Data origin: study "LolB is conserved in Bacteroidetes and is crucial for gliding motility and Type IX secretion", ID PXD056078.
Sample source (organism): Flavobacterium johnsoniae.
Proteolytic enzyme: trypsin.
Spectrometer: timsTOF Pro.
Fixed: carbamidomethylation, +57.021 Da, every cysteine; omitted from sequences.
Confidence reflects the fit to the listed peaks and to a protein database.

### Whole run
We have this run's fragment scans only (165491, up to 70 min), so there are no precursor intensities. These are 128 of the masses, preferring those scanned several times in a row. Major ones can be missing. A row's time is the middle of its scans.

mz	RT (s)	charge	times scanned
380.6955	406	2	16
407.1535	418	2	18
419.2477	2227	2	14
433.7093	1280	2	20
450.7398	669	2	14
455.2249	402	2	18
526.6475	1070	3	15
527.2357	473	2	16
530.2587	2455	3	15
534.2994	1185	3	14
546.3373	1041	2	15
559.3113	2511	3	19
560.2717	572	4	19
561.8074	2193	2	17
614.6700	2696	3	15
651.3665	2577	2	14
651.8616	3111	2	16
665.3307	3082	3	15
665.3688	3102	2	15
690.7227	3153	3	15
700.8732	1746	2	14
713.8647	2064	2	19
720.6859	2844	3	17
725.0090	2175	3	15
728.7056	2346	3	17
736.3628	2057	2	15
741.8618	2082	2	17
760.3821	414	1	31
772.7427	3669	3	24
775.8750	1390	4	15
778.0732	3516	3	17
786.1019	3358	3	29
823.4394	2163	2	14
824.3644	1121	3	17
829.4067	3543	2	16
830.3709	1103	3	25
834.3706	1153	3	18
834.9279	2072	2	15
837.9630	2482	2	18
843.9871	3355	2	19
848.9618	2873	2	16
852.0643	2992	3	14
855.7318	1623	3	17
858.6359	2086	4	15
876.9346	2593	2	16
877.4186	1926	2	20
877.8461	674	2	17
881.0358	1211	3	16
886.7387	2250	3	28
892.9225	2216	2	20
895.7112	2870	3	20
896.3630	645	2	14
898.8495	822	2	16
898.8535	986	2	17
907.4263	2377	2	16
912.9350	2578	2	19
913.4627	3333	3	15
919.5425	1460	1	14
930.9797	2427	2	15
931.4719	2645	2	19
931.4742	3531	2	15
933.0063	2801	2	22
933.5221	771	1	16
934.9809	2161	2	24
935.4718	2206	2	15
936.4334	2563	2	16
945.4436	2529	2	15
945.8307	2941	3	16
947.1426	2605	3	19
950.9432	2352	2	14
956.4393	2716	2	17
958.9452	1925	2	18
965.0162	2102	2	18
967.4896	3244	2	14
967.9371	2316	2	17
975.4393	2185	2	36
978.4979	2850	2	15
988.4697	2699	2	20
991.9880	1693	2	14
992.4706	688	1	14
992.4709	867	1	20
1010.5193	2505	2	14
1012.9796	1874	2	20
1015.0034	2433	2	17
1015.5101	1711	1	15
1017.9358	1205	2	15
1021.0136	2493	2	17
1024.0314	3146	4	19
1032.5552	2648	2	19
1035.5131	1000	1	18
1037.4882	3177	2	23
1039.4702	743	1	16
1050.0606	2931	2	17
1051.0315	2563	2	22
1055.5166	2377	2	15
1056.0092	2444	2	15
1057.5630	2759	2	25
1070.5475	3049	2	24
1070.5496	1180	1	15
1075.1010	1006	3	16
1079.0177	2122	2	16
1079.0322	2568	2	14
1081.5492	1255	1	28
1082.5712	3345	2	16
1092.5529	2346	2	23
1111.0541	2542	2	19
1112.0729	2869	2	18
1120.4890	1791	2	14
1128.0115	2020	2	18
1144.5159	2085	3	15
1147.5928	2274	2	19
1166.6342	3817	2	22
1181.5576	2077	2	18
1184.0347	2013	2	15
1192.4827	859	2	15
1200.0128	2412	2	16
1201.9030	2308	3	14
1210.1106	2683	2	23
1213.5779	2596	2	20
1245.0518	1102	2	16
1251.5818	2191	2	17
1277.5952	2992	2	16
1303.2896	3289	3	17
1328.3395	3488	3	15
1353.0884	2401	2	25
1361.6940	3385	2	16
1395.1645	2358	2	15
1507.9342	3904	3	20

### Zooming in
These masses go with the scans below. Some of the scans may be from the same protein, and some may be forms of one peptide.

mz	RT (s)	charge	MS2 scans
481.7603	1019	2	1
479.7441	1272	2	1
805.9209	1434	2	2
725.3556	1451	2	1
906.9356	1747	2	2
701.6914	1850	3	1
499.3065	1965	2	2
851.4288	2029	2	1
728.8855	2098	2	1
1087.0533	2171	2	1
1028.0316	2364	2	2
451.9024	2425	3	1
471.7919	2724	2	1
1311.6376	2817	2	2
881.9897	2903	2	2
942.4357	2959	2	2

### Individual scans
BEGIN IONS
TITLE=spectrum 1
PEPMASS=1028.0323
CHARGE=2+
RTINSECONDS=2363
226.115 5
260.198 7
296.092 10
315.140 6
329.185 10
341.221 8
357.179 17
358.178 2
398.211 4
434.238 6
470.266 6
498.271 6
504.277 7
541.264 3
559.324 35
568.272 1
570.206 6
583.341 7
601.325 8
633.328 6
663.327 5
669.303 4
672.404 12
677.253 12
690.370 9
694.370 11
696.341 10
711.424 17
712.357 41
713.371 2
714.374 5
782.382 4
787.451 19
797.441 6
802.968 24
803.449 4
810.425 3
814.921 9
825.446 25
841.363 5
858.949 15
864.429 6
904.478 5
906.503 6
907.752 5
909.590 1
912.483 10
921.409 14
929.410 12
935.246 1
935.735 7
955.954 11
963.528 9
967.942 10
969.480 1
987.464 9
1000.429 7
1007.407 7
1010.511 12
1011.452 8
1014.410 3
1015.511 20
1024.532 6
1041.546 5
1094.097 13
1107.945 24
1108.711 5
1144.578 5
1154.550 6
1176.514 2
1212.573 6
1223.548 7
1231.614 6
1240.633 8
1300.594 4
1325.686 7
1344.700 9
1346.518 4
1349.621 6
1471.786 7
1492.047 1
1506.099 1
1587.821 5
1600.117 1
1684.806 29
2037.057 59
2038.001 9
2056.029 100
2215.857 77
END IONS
Best candidate: DQLLNQLSQNDNLGQINK
Probability correct: 0.90
Alternatives: none close
Source protein: SusC-like TonB-dependent receptor (Fjoh_3945, A5FCW4)
Matched peaks: 329.19 (a3), 357.18 (b3), 470.27 (b4), 559.32 (y5), 672.40 (y6), 712.36 (b6), 825.45 (b7), 912.48 (b8), 1015.51 (y9), 1212.57 (y11-H2O), 1325.69 (y12-H2O)

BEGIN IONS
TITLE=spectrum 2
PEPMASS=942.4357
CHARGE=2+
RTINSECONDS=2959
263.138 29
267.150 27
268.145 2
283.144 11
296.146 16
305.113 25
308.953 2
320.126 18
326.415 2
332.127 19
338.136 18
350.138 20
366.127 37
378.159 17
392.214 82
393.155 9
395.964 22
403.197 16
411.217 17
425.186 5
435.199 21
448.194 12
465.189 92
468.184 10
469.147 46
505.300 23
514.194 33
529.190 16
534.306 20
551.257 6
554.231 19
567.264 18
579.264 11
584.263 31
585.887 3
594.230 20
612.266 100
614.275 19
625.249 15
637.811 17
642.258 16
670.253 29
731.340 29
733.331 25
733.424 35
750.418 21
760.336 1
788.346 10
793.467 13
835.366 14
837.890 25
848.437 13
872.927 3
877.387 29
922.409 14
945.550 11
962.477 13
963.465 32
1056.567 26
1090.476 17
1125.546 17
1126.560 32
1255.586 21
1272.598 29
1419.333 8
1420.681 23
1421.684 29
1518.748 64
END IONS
Best candidate: SDYVFFYNDDLLSSAK
Probability correct: 0.99
Alternatives: none close
Source protein: SusC-like TonB-dependent receptor (Fjoh_3945, A5FCW4)
Matched peaks: 338.14 (a3), 366.13 (b3), 392.21 (y4), 465.19 (b4), 505.30 (y5), 612.27 (b5), 848.44 (y8), 922.41 (b7), 962.48 (y9), 1125.55 (y10), 1255.59 (y11-NH3), 1272.60 (y11), 1518.75 (y13)

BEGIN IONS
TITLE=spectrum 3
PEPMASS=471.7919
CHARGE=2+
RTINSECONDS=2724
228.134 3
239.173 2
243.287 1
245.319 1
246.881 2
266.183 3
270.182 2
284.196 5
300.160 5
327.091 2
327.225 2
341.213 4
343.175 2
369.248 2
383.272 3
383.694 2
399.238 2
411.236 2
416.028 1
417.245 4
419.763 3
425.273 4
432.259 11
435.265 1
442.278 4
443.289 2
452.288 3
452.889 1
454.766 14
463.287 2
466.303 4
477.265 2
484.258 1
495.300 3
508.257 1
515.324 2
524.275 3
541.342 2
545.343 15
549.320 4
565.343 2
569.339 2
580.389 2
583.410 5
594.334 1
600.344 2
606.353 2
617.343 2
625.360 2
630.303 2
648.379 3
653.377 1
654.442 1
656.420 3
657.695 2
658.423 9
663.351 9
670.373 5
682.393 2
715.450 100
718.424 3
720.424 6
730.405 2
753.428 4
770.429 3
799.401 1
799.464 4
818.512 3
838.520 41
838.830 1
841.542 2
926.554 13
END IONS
Best candidate: NLGLLWVK
Probability correct: 0.50
Alternatives: none close
Source protein: SusC-like TonB-dependent receptor (Fjoh_3945, A5FCW4), if the peptide is right
Matched peaks: 228.13 (b2), 284.20 (internal LGL), 399.24 (internal LWV), 432.26 (y3), 545.34 (y4), 658.42 (y5), 715.45 (y6)

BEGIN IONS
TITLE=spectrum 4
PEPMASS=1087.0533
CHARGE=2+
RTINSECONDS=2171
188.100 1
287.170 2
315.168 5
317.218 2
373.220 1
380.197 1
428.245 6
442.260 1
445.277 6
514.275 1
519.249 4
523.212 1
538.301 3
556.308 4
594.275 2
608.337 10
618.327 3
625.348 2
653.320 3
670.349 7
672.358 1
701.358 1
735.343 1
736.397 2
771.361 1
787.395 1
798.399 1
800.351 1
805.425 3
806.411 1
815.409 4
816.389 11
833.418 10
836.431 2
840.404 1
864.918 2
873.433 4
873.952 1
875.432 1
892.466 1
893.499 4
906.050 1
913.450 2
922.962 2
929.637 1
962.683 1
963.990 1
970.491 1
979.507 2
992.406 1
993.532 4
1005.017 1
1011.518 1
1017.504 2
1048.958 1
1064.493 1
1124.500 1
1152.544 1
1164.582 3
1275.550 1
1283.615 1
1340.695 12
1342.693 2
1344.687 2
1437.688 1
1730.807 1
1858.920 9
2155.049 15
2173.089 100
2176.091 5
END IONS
Best candidate: NTVLQNYPSYTGVQYGAVAK
Probability correct: 0.99
Alternatives: none close
Source protein: SusC-like TonB-dependent receptor (Fjoh_3945, A5FCW4)
Matched peaks: 188.10 (a2), 287.17 (a3), 315.17 (b3), 317.22 (y3), 428.25 (b4), 445.28 (y5), 538.30 (b5-H2O), 556.31 (b5), 608.34 (y6), 653.32 (b6-NH3), 670.35 (b6), 736.40 (y7), 815.41 (b7-H2O), 816.39 (b7-NH3), 833.42 (b7), 864.92 (y16-NH3²⁺), 873.43 (y16²⁺), 913.45 (b8-NH3), 970.49 (y18-H2O²⁺), 979.51 (y18²⁺), 993.53 (y10), 1017.50 (b9), 1340.70 (y13), 1437.69 (b13), 1858.92 (y17), 2173.09 (p)

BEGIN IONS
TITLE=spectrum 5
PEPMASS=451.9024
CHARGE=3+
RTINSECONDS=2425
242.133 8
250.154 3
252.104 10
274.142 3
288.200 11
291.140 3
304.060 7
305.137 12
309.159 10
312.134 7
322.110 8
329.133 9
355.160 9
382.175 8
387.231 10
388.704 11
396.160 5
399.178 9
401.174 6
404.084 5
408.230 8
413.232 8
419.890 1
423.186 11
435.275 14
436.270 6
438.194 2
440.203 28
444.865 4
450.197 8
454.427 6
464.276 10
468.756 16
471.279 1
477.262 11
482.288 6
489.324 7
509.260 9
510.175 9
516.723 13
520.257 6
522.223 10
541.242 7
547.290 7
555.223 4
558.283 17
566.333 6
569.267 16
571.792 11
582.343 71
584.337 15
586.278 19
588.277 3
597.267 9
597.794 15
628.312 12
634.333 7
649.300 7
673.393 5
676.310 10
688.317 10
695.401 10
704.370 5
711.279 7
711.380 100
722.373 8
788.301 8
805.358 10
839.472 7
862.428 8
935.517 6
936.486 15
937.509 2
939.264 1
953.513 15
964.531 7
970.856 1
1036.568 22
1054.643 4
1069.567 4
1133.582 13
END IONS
Best candidate: WDVNKEFFLR
Probability correct: 0.99
Alternatives: none close
Source protein: SusC-like TonB-dependent receptor (Fjoh_3945, A5FCW4)
Matched peaks: 288.20 (y2), 401.17 (b3), 435.28 (y3), 468.76 (y7-NH3²⁺), 477.26 (y7²⁺), 582.34 (y4), 711.38 (y5), 839.47 (y6), 935.52 (y7-H2O), 936.49 (y7-NH3), 953.51 (y7)

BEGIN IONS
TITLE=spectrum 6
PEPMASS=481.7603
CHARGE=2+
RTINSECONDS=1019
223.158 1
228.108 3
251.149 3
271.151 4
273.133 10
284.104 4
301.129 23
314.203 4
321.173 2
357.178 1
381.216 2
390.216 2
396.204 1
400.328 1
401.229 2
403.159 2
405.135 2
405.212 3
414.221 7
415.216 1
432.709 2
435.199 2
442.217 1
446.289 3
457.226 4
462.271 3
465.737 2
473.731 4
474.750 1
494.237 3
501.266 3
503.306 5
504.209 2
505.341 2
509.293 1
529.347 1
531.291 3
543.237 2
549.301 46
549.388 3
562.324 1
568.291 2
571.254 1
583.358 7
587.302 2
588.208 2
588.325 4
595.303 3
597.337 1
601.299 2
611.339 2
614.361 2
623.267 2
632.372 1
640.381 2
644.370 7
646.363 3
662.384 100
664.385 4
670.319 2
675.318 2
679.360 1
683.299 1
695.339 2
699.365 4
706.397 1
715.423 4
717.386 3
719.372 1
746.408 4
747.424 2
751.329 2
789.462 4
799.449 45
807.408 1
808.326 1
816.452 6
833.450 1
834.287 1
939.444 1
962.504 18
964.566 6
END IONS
Best candidate: YHLSSSIR
Probability correct: 0.99
Alternatives: none close
Source protein: SusC-like TonB-dependent receptor (Fjoh_3945, A5FCW4)
Matched peaks: 273.13 (a2), 301.13 (b2), 396.20 (b3-H2O), 414.22 (b3), 462.27 (y4), 531.29 (y5-H2O), 549.30 (y5), 644.37 (y6-H2O), 662.38 (y6), 675.32 (b6), 799.45 (y7)

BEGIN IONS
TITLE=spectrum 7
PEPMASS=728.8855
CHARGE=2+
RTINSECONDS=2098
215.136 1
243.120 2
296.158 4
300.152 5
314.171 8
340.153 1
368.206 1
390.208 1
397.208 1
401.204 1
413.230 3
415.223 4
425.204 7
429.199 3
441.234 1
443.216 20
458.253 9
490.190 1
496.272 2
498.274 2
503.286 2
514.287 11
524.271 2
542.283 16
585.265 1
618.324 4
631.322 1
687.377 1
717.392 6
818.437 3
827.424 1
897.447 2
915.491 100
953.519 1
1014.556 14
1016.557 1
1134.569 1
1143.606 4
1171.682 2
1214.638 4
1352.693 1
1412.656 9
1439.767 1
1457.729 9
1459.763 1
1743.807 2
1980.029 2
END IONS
Best candidate: ELAEVPTVDIQSR
Probability correct: 0.99
Alternatives: none close
Source protein: SusC-like TonB-dependent receptor (Fjoh_3945, A5FCW4)
Matched peaks: 215.14 (a2), 296.16 (b3-H2O), 314.17 (b3), 390.21 (y3), 397.21 (internal AEVP), 401.20 (y7-NH3²⁺), 425.20 (b4-H2O), 443.22 (b4), 458.25 (y8²⁺), 503.29 (y4), 514.29 (a5), 524.27 (b5-H2O), 542.28 (b5), 618.32 (y5), 717.39 (y6), 818.44 (y7), 915.49 (y8), 1014.56 (y9), 1143.61 (y10), 1214.64 (y11)

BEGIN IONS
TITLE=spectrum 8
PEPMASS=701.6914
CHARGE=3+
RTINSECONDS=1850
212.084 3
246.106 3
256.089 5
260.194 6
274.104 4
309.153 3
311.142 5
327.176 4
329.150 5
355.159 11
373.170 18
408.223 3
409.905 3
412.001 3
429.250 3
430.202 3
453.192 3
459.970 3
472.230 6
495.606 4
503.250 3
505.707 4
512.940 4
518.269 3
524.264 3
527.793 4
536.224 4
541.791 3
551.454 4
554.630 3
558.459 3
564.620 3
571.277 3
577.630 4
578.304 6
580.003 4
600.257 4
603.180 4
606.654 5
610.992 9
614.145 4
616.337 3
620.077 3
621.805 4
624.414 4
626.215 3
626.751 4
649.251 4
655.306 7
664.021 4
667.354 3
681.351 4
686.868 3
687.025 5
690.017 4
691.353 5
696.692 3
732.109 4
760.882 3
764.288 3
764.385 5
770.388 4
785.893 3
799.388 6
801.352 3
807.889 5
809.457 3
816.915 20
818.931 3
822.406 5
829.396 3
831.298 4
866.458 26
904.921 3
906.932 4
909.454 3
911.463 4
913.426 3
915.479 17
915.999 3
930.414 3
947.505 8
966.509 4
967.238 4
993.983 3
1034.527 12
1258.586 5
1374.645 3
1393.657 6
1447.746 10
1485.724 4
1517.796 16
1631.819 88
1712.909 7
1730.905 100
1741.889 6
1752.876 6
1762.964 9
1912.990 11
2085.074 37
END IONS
Best candidate: DGTVVNANQGISTIDKDDLK
Probability correct: 0.90
Alternatives: none close
Source protein: SusC-like TonB-dependent receptor (Fjoh_3945, A5FCW4)
Matched peaks: 246.11 (a3), 256.09 (b3-H2O), 260.19 (y2), 274.10 (b3), 355.16 (b4-H2O), 373.17 (b4), 807.89 (y15-NH3²⁺), 913.43 (b18-H2O²⁺), 915.48 (y17²⁺), 947.51 (y8), 1034.53 (y9), 1485.72 (b15), 1517.80 (y14), 1631.82 (y15), 1712.91 (y16-H2O), 1730.91 (y16), 1912.99 (y18-H2O)

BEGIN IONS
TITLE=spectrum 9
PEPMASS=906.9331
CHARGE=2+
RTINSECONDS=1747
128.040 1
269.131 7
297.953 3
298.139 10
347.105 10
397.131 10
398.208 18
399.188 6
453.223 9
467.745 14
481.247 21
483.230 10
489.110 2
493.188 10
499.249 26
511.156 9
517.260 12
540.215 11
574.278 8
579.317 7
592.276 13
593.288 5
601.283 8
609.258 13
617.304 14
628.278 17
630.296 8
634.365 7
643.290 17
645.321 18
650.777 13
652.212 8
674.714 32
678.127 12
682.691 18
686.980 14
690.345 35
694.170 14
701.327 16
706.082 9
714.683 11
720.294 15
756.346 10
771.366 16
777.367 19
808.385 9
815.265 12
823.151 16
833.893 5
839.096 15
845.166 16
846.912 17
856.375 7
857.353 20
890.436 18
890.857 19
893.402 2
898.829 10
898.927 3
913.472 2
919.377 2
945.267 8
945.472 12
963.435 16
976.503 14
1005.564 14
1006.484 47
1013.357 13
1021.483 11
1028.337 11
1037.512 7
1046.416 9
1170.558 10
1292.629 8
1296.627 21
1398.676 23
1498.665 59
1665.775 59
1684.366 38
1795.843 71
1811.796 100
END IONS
Best candidate: NSITTQYDLSVSGGNEK
Probability correct: 0.90
Alternatives: none close
Source protein: SusC-like TonB-dependent receptor (Fjoh_3945, A5FCW4)
Matched peaks: 298.14 (b3-NH3), 398.21 (b4-H2O), 399.19 (b4-NH3), 499.25 (b5-H2O), 517.26 (b5), 645.32 (b6), 690.35 (y7), 777.37 (y8), 808.39 (b7), 1296.63 (y12)

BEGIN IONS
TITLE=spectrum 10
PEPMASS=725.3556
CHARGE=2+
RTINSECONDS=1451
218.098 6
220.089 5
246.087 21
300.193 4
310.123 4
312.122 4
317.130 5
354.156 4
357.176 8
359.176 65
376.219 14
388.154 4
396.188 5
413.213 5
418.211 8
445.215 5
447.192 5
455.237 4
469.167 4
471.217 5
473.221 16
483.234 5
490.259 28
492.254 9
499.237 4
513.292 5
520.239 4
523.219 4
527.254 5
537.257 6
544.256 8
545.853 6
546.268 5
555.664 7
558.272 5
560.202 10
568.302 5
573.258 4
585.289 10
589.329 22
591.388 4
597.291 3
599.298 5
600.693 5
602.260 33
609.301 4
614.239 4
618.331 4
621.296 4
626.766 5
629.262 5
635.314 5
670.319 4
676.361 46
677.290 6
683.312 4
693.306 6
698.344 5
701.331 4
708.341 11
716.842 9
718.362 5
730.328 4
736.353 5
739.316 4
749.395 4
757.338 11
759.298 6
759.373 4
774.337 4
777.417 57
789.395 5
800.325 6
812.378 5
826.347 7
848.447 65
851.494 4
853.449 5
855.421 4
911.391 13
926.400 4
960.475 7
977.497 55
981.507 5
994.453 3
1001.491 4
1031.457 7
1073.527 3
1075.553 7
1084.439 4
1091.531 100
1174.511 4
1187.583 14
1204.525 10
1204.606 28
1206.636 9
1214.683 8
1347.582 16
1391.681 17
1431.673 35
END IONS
Best candidate: NMINEATSVNTAGK
Probability correct: 0.99
Alternatives: none close
Source protein: SusC-like TonB-dependent receptor (Fjoh_3945, A5FCW4)
Matched peaks: 218.10 (a2), 246.09 (b2), 357.18 (internal INE), 359.18 (b3), 376.22 (y4), 473.22 (b4), 490.26 (y5), 537.26 (y11-H2O²⁺), 546.27 (y11²⁺), 589.33 (y6), 602.26 (b5), 676.36 (y7), 716.84 (p-NH3²⁺), 774.34 (b7), 777.42 (y8), 848.45 (y9), 960.48 (y10-NH3), 977.50 (y10), 1073.53 (y11-H2O), 1091.53 (y11), 1187.58 (y12-NH3), 1204.61 (y12)

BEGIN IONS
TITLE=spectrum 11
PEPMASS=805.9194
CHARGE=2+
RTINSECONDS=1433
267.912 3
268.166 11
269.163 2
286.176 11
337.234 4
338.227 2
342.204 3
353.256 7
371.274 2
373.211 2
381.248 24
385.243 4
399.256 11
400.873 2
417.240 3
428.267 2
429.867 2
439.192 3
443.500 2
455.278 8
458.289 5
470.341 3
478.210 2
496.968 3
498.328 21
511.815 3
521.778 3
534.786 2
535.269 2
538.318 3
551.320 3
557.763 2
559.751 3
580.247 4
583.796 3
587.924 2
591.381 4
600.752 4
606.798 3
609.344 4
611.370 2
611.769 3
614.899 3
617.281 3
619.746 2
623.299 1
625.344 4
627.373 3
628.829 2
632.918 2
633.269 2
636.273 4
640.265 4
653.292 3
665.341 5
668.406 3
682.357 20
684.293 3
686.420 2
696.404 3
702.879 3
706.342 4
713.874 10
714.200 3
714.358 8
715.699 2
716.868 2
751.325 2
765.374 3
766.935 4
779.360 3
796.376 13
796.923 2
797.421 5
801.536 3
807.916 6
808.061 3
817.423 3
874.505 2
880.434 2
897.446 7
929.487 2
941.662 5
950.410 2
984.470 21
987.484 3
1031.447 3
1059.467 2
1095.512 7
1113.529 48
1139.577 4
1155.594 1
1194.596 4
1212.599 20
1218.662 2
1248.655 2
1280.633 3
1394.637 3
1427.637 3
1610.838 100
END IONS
Best candidate: AITLVESTNPEHTAK
Probability correct: 0.99
Alternatives: none close
Source protein: LAO/AO transport system ATPase (Fjoh_5021, A5F9V3)
Matched peaks: 268.17 (b3-H2O), 286.18 (b3), 342.20 (internal LVE), 381.25 (b4-H2O), 399.26 (b4), 439.19 (internal EHTA), 498.33 (b5), 606.80 (y11²⁺), 627.37 (b6), 682.36 (y6), 696.40 (b7-H2O), 713.87 (y13²⁺), 779.36 (y7-NH3), 796.92 (p-H2O²⁺), 797.42 (p-NH3²⁺), 897.45 (y8), 929.49 (b9), 984.47 (y9), 1095.51 (y10-H2O), 1113.53 (y10), 1155.59 (b11), 1194.60 (y11-H2O), 1212.60 (y11), 1610.84 (p)

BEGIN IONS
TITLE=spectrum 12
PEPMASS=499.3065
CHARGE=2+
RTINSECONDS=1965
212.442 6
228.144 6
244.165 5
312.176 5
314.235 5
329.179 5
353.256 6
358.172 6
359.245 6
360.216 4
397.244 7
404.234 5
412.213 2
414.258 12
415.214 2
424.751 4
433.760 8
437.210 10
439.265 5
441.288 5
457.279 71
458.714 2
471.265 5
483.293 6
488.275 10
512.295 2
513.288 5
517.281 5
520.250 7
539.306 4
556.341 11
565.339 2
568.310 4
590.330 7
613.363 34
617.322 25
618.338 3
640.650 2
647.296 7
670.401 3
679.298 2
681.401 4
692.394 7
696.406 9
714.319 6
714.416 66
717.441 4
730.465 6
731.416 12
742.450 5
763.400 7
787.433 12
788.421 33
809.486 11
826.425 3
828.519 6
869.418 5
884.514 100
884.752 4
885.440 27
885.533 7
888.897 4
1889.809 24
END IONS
Best candidate: IGITGVPGVGK
Probability correct: 0.99
Alternatives: none close
Source protein: LAO/AO transport system ATPase (Fjoh_5021, A5F9V3)
Matched peaks: 329.18 (internal GITG), 414.26 (y9²⁺), 433.76 (y10-H2O²⁺), 457.28 (y5), 556.34 (y6), 613.36 (y7), 696.41 (y8-H2O), 714.42 (y8), 809.49 (y9-H2O), 884.51 (y10)

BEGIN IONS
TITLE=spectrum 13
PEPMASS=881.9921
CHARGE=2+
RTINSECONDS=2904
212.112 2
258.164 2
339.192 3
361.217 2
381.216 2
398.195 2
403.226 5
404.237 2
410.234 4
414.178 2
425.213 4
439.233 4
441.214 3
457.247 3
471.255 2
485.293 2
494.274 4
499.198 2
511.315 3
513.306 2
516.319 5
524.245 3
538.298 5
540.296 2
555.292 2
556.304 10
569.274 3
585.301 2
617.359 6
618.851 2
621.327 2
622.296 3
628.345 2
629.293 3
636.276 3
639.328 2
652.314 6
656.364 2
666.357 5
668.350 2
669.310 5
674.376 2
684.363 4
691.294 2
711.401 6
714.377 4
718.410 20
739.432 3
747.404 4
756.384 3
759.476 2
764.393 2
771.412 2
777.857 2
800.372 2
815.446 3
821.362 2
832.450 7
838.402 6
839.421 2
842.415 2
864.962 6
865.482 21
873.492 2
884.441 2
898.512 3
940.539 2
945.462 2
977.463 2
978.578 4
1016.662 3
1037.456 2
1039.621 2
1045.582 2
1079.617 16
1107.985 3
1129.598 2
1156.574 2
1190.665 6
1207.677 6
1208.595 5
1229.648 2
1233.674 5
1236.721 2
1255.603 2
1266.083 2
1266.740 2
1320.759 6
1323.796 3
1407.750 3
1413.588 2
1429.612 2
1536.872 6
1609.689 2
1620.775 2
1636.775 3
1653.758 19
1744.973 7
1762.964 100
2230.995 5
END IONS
Best candidate: VQGASLQTLFTTIQQK
Probability correct: 0.99
Alternatives: none close
Source protein: SusC-like TonB-dependent receptor (Fjoh_3945, A5FCW4)
Matched peaks: 403.23 (y3), 425.21 (b5-H2O), 471.26 (internal TIQQ), 516.32 (y4), 538.30 (b6-H2O), 556.30 (b6), 617.36 (y5), 666.36 (b7-H2O), 684.36 (b7), 718.41 (y6), 832.45 (y15²⁺), 865.48 (y7), 873.49 (p-NH3²⁺), 898.51 (b9), 978.58 (y8), 1045.58 (b10), 1079.62 (y9), 1129.60 (b11-NH3), 1190.67 (y10-NH3), 1207.68 (y10), 1229.65 (b12-H2O), 1320.76 (y11)

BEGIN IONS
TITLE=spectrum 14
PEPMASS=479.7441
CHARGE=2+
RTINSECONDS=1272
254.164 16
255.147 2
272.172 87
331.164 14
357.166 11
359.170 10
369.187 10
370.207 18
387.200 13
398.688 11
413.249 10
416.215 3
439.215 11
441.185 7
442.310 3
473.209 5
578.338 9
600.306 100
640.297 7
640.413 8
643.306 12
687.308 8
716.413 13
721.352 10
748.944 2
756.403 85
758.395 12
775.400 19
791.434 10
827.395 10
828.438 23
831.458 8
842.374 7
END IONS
Best candidate: MAGVNVDPR
Probability correct: 0.99
Alternatives: none close
Source protein: SusC-like TonB-dependent receptor (Fjoh_3945, A5FCW4)
Matched peaks: 255.15 (y2-NH3), 272.17 (y2), 359.17 (b4), 369.19 (y3-H2O), 370.21 (internal GVNV), 387.20 (y3), 473.21 (b5), 600.31 (y5), 687.31 (b7), 756.40 (y7)

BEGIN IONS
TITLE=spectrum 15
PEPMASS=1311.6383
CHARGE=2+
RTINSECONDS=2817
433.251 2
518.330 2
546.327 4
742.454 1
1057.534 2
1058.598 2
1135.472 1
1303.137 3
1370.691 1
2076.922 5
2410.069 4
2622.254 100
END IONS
Best candidate: LVYGIPVGSYLYNTTSGNDSQSMR
Probability correct: 0.60
Alternatives: none close
Source protein: SusC-like TonB-dependent receptor (Fjoh_3945, A5FCW4), if the peptide is right
Matched peaks: 433.25 (b4), 518.33 (a5), 546.33 (b5), 742.45 (b7), 1303.14 (p-NH3²⁺), 2076.92 (y19), 2410.07 (y22), 2622.25 (p)

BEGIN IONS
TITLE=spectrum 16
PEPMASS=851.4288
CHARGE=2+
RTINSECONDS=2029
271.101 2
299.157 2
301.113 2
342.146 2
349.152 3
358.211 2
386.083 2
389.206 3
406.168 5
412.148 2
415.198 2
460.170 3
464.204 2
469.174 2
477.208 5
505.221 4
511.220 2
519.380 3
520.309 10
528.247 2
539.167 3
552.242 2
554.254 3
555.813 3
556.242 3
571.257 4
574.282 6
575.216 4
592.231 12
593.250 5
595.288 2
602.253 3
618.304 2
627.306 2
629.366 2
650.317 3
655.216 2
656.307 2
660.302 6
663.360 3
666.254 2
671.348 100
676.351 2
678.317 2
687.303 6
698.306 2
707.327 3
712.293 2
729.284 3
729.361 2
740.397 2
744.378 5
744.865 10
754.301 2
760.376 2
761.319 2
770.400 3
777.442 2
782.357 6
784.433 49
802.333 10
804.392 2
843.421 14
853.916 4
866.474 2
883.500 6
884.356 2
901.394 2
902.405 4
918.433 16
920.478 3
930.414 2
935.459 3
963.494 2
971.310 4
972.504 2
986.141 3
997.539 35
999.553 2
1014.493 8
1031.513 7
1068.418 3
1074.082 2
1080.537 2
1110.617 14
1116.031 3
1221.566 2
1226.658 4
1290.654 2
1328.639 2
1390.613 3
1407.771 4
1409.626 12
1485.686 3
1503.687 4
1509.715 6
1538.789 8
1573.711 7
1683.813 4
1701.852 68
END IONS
Best candidate: YQNADINVLPADNVR
Probability correct: 0.99
Alternatives: none close
Source protein: SusC-like TonB-dependent receptor (Fjoh_3945, A5FCW4)
Matched peaks: 301.11 (internal NAD), 406.17 (b3), 477.21 (b4), 555.81 (y10²⁺), 575.22 (b5-NH3), 592.23 (b5), 671.35 (y6), 687.30 (b6-H2O), 784.43 (y7), 802.33 (b7-NH3), 866.47 (y8-NH3), 883.50 (y8), 901.39 (b8-NH3), 918.43 (b8), 997.54 (y9), 1014.49 (b9-NH3), 1031.51 (b9), 1110.62 (y10), 1509.72 (b14-H2O), 1538.79 (y14), 1701.85 (p)

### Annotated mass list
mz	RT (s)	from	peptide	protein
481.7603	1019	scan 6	YHLSSSIR	SusC-like TonB-dependent receptor (A5FCW4)
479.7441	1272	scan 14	MAGVNVDPR	SusC-like TonB-dependent receptor (A5FCW4)
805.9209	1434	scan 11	AITLVESTNPEHTAK	LAO/AO transport system ATPase (A5F9V3)
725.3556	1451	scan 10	NMINEATSVNTAGK	SusC-like TonB-dependent receptor (A5FCW4)
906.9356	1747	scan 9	NSITTQYDLSVSGGNEK	SusC-like TonB-dependent receptor (A5FCW4)
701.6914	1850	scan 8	DGTVVNANQGISTIDKDDLK	SusC-like TonB-dependent receptor (A5FCW4)
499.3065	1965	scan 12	IGITGVPGVGK	LAO/AO transport system ATPase (A5F9V3)
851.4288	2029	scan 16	YQNADINVLPADNVR	SusC-like TonB-dependent receptor (A5FCW4)
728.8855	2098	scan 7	ELAEVPTVDIQSR	SusC-like TonB-dependent receptor (A5FCW4)
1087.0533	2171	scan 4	NTVLQNYPSYTGVQYGAVAK	SusC-like TonB-dependent receptor (A5FCW4)
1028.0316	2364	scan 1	DQLLNQLSQNDNLGQINK	SusC-like TonB-dependent receptor (A5FCW4)
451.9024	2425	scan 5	WDVNKEFFLR	SusC-like TonB-dependent receptor (A5FCW4)
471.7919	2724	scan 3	NLGLLWVK (only a guess)	SusC-like TonB-dependent receptor (A5FCW4), if the peptide is right
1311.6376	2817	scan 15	LVYGIPVGSYLYNTTSGNDSQSMR (uncertain)	SusC-like TonB-dependent receptor (A5FCW4), if the peptide is right
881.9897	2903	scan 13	VQGASLQTLFTTIQQK	SusC-like TonB-dependent receptor (A5FCW4)
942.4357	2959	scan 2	SDYVFFYNDDLLSSAK	SusC-like TonB-dependent receptor (A5FCW4)

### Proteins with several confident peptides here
- Scans 1, 2, 4, 5, 6, 7, 8, 9, 10, 13, 14 and 16: 12 peptides of SusC-like TonB-dependent receptor (Fjoh_3945, A5FCW4). These scans cover residues 53-84, 240-252, 257-265, 427-444, 449-465, 632-645, 762-769, 794-803, 996-1015, 1053-1072 and 1105-1119 of its 1189 residues. Scans 3 and 15 may belong here too.
- Scans 11 and 12: 2 peptides of LAO/AO transport system ATPase (Fjoh_5021, A5F9V3). These scans cover residues 59-73 and 91-101 of its 363 residues.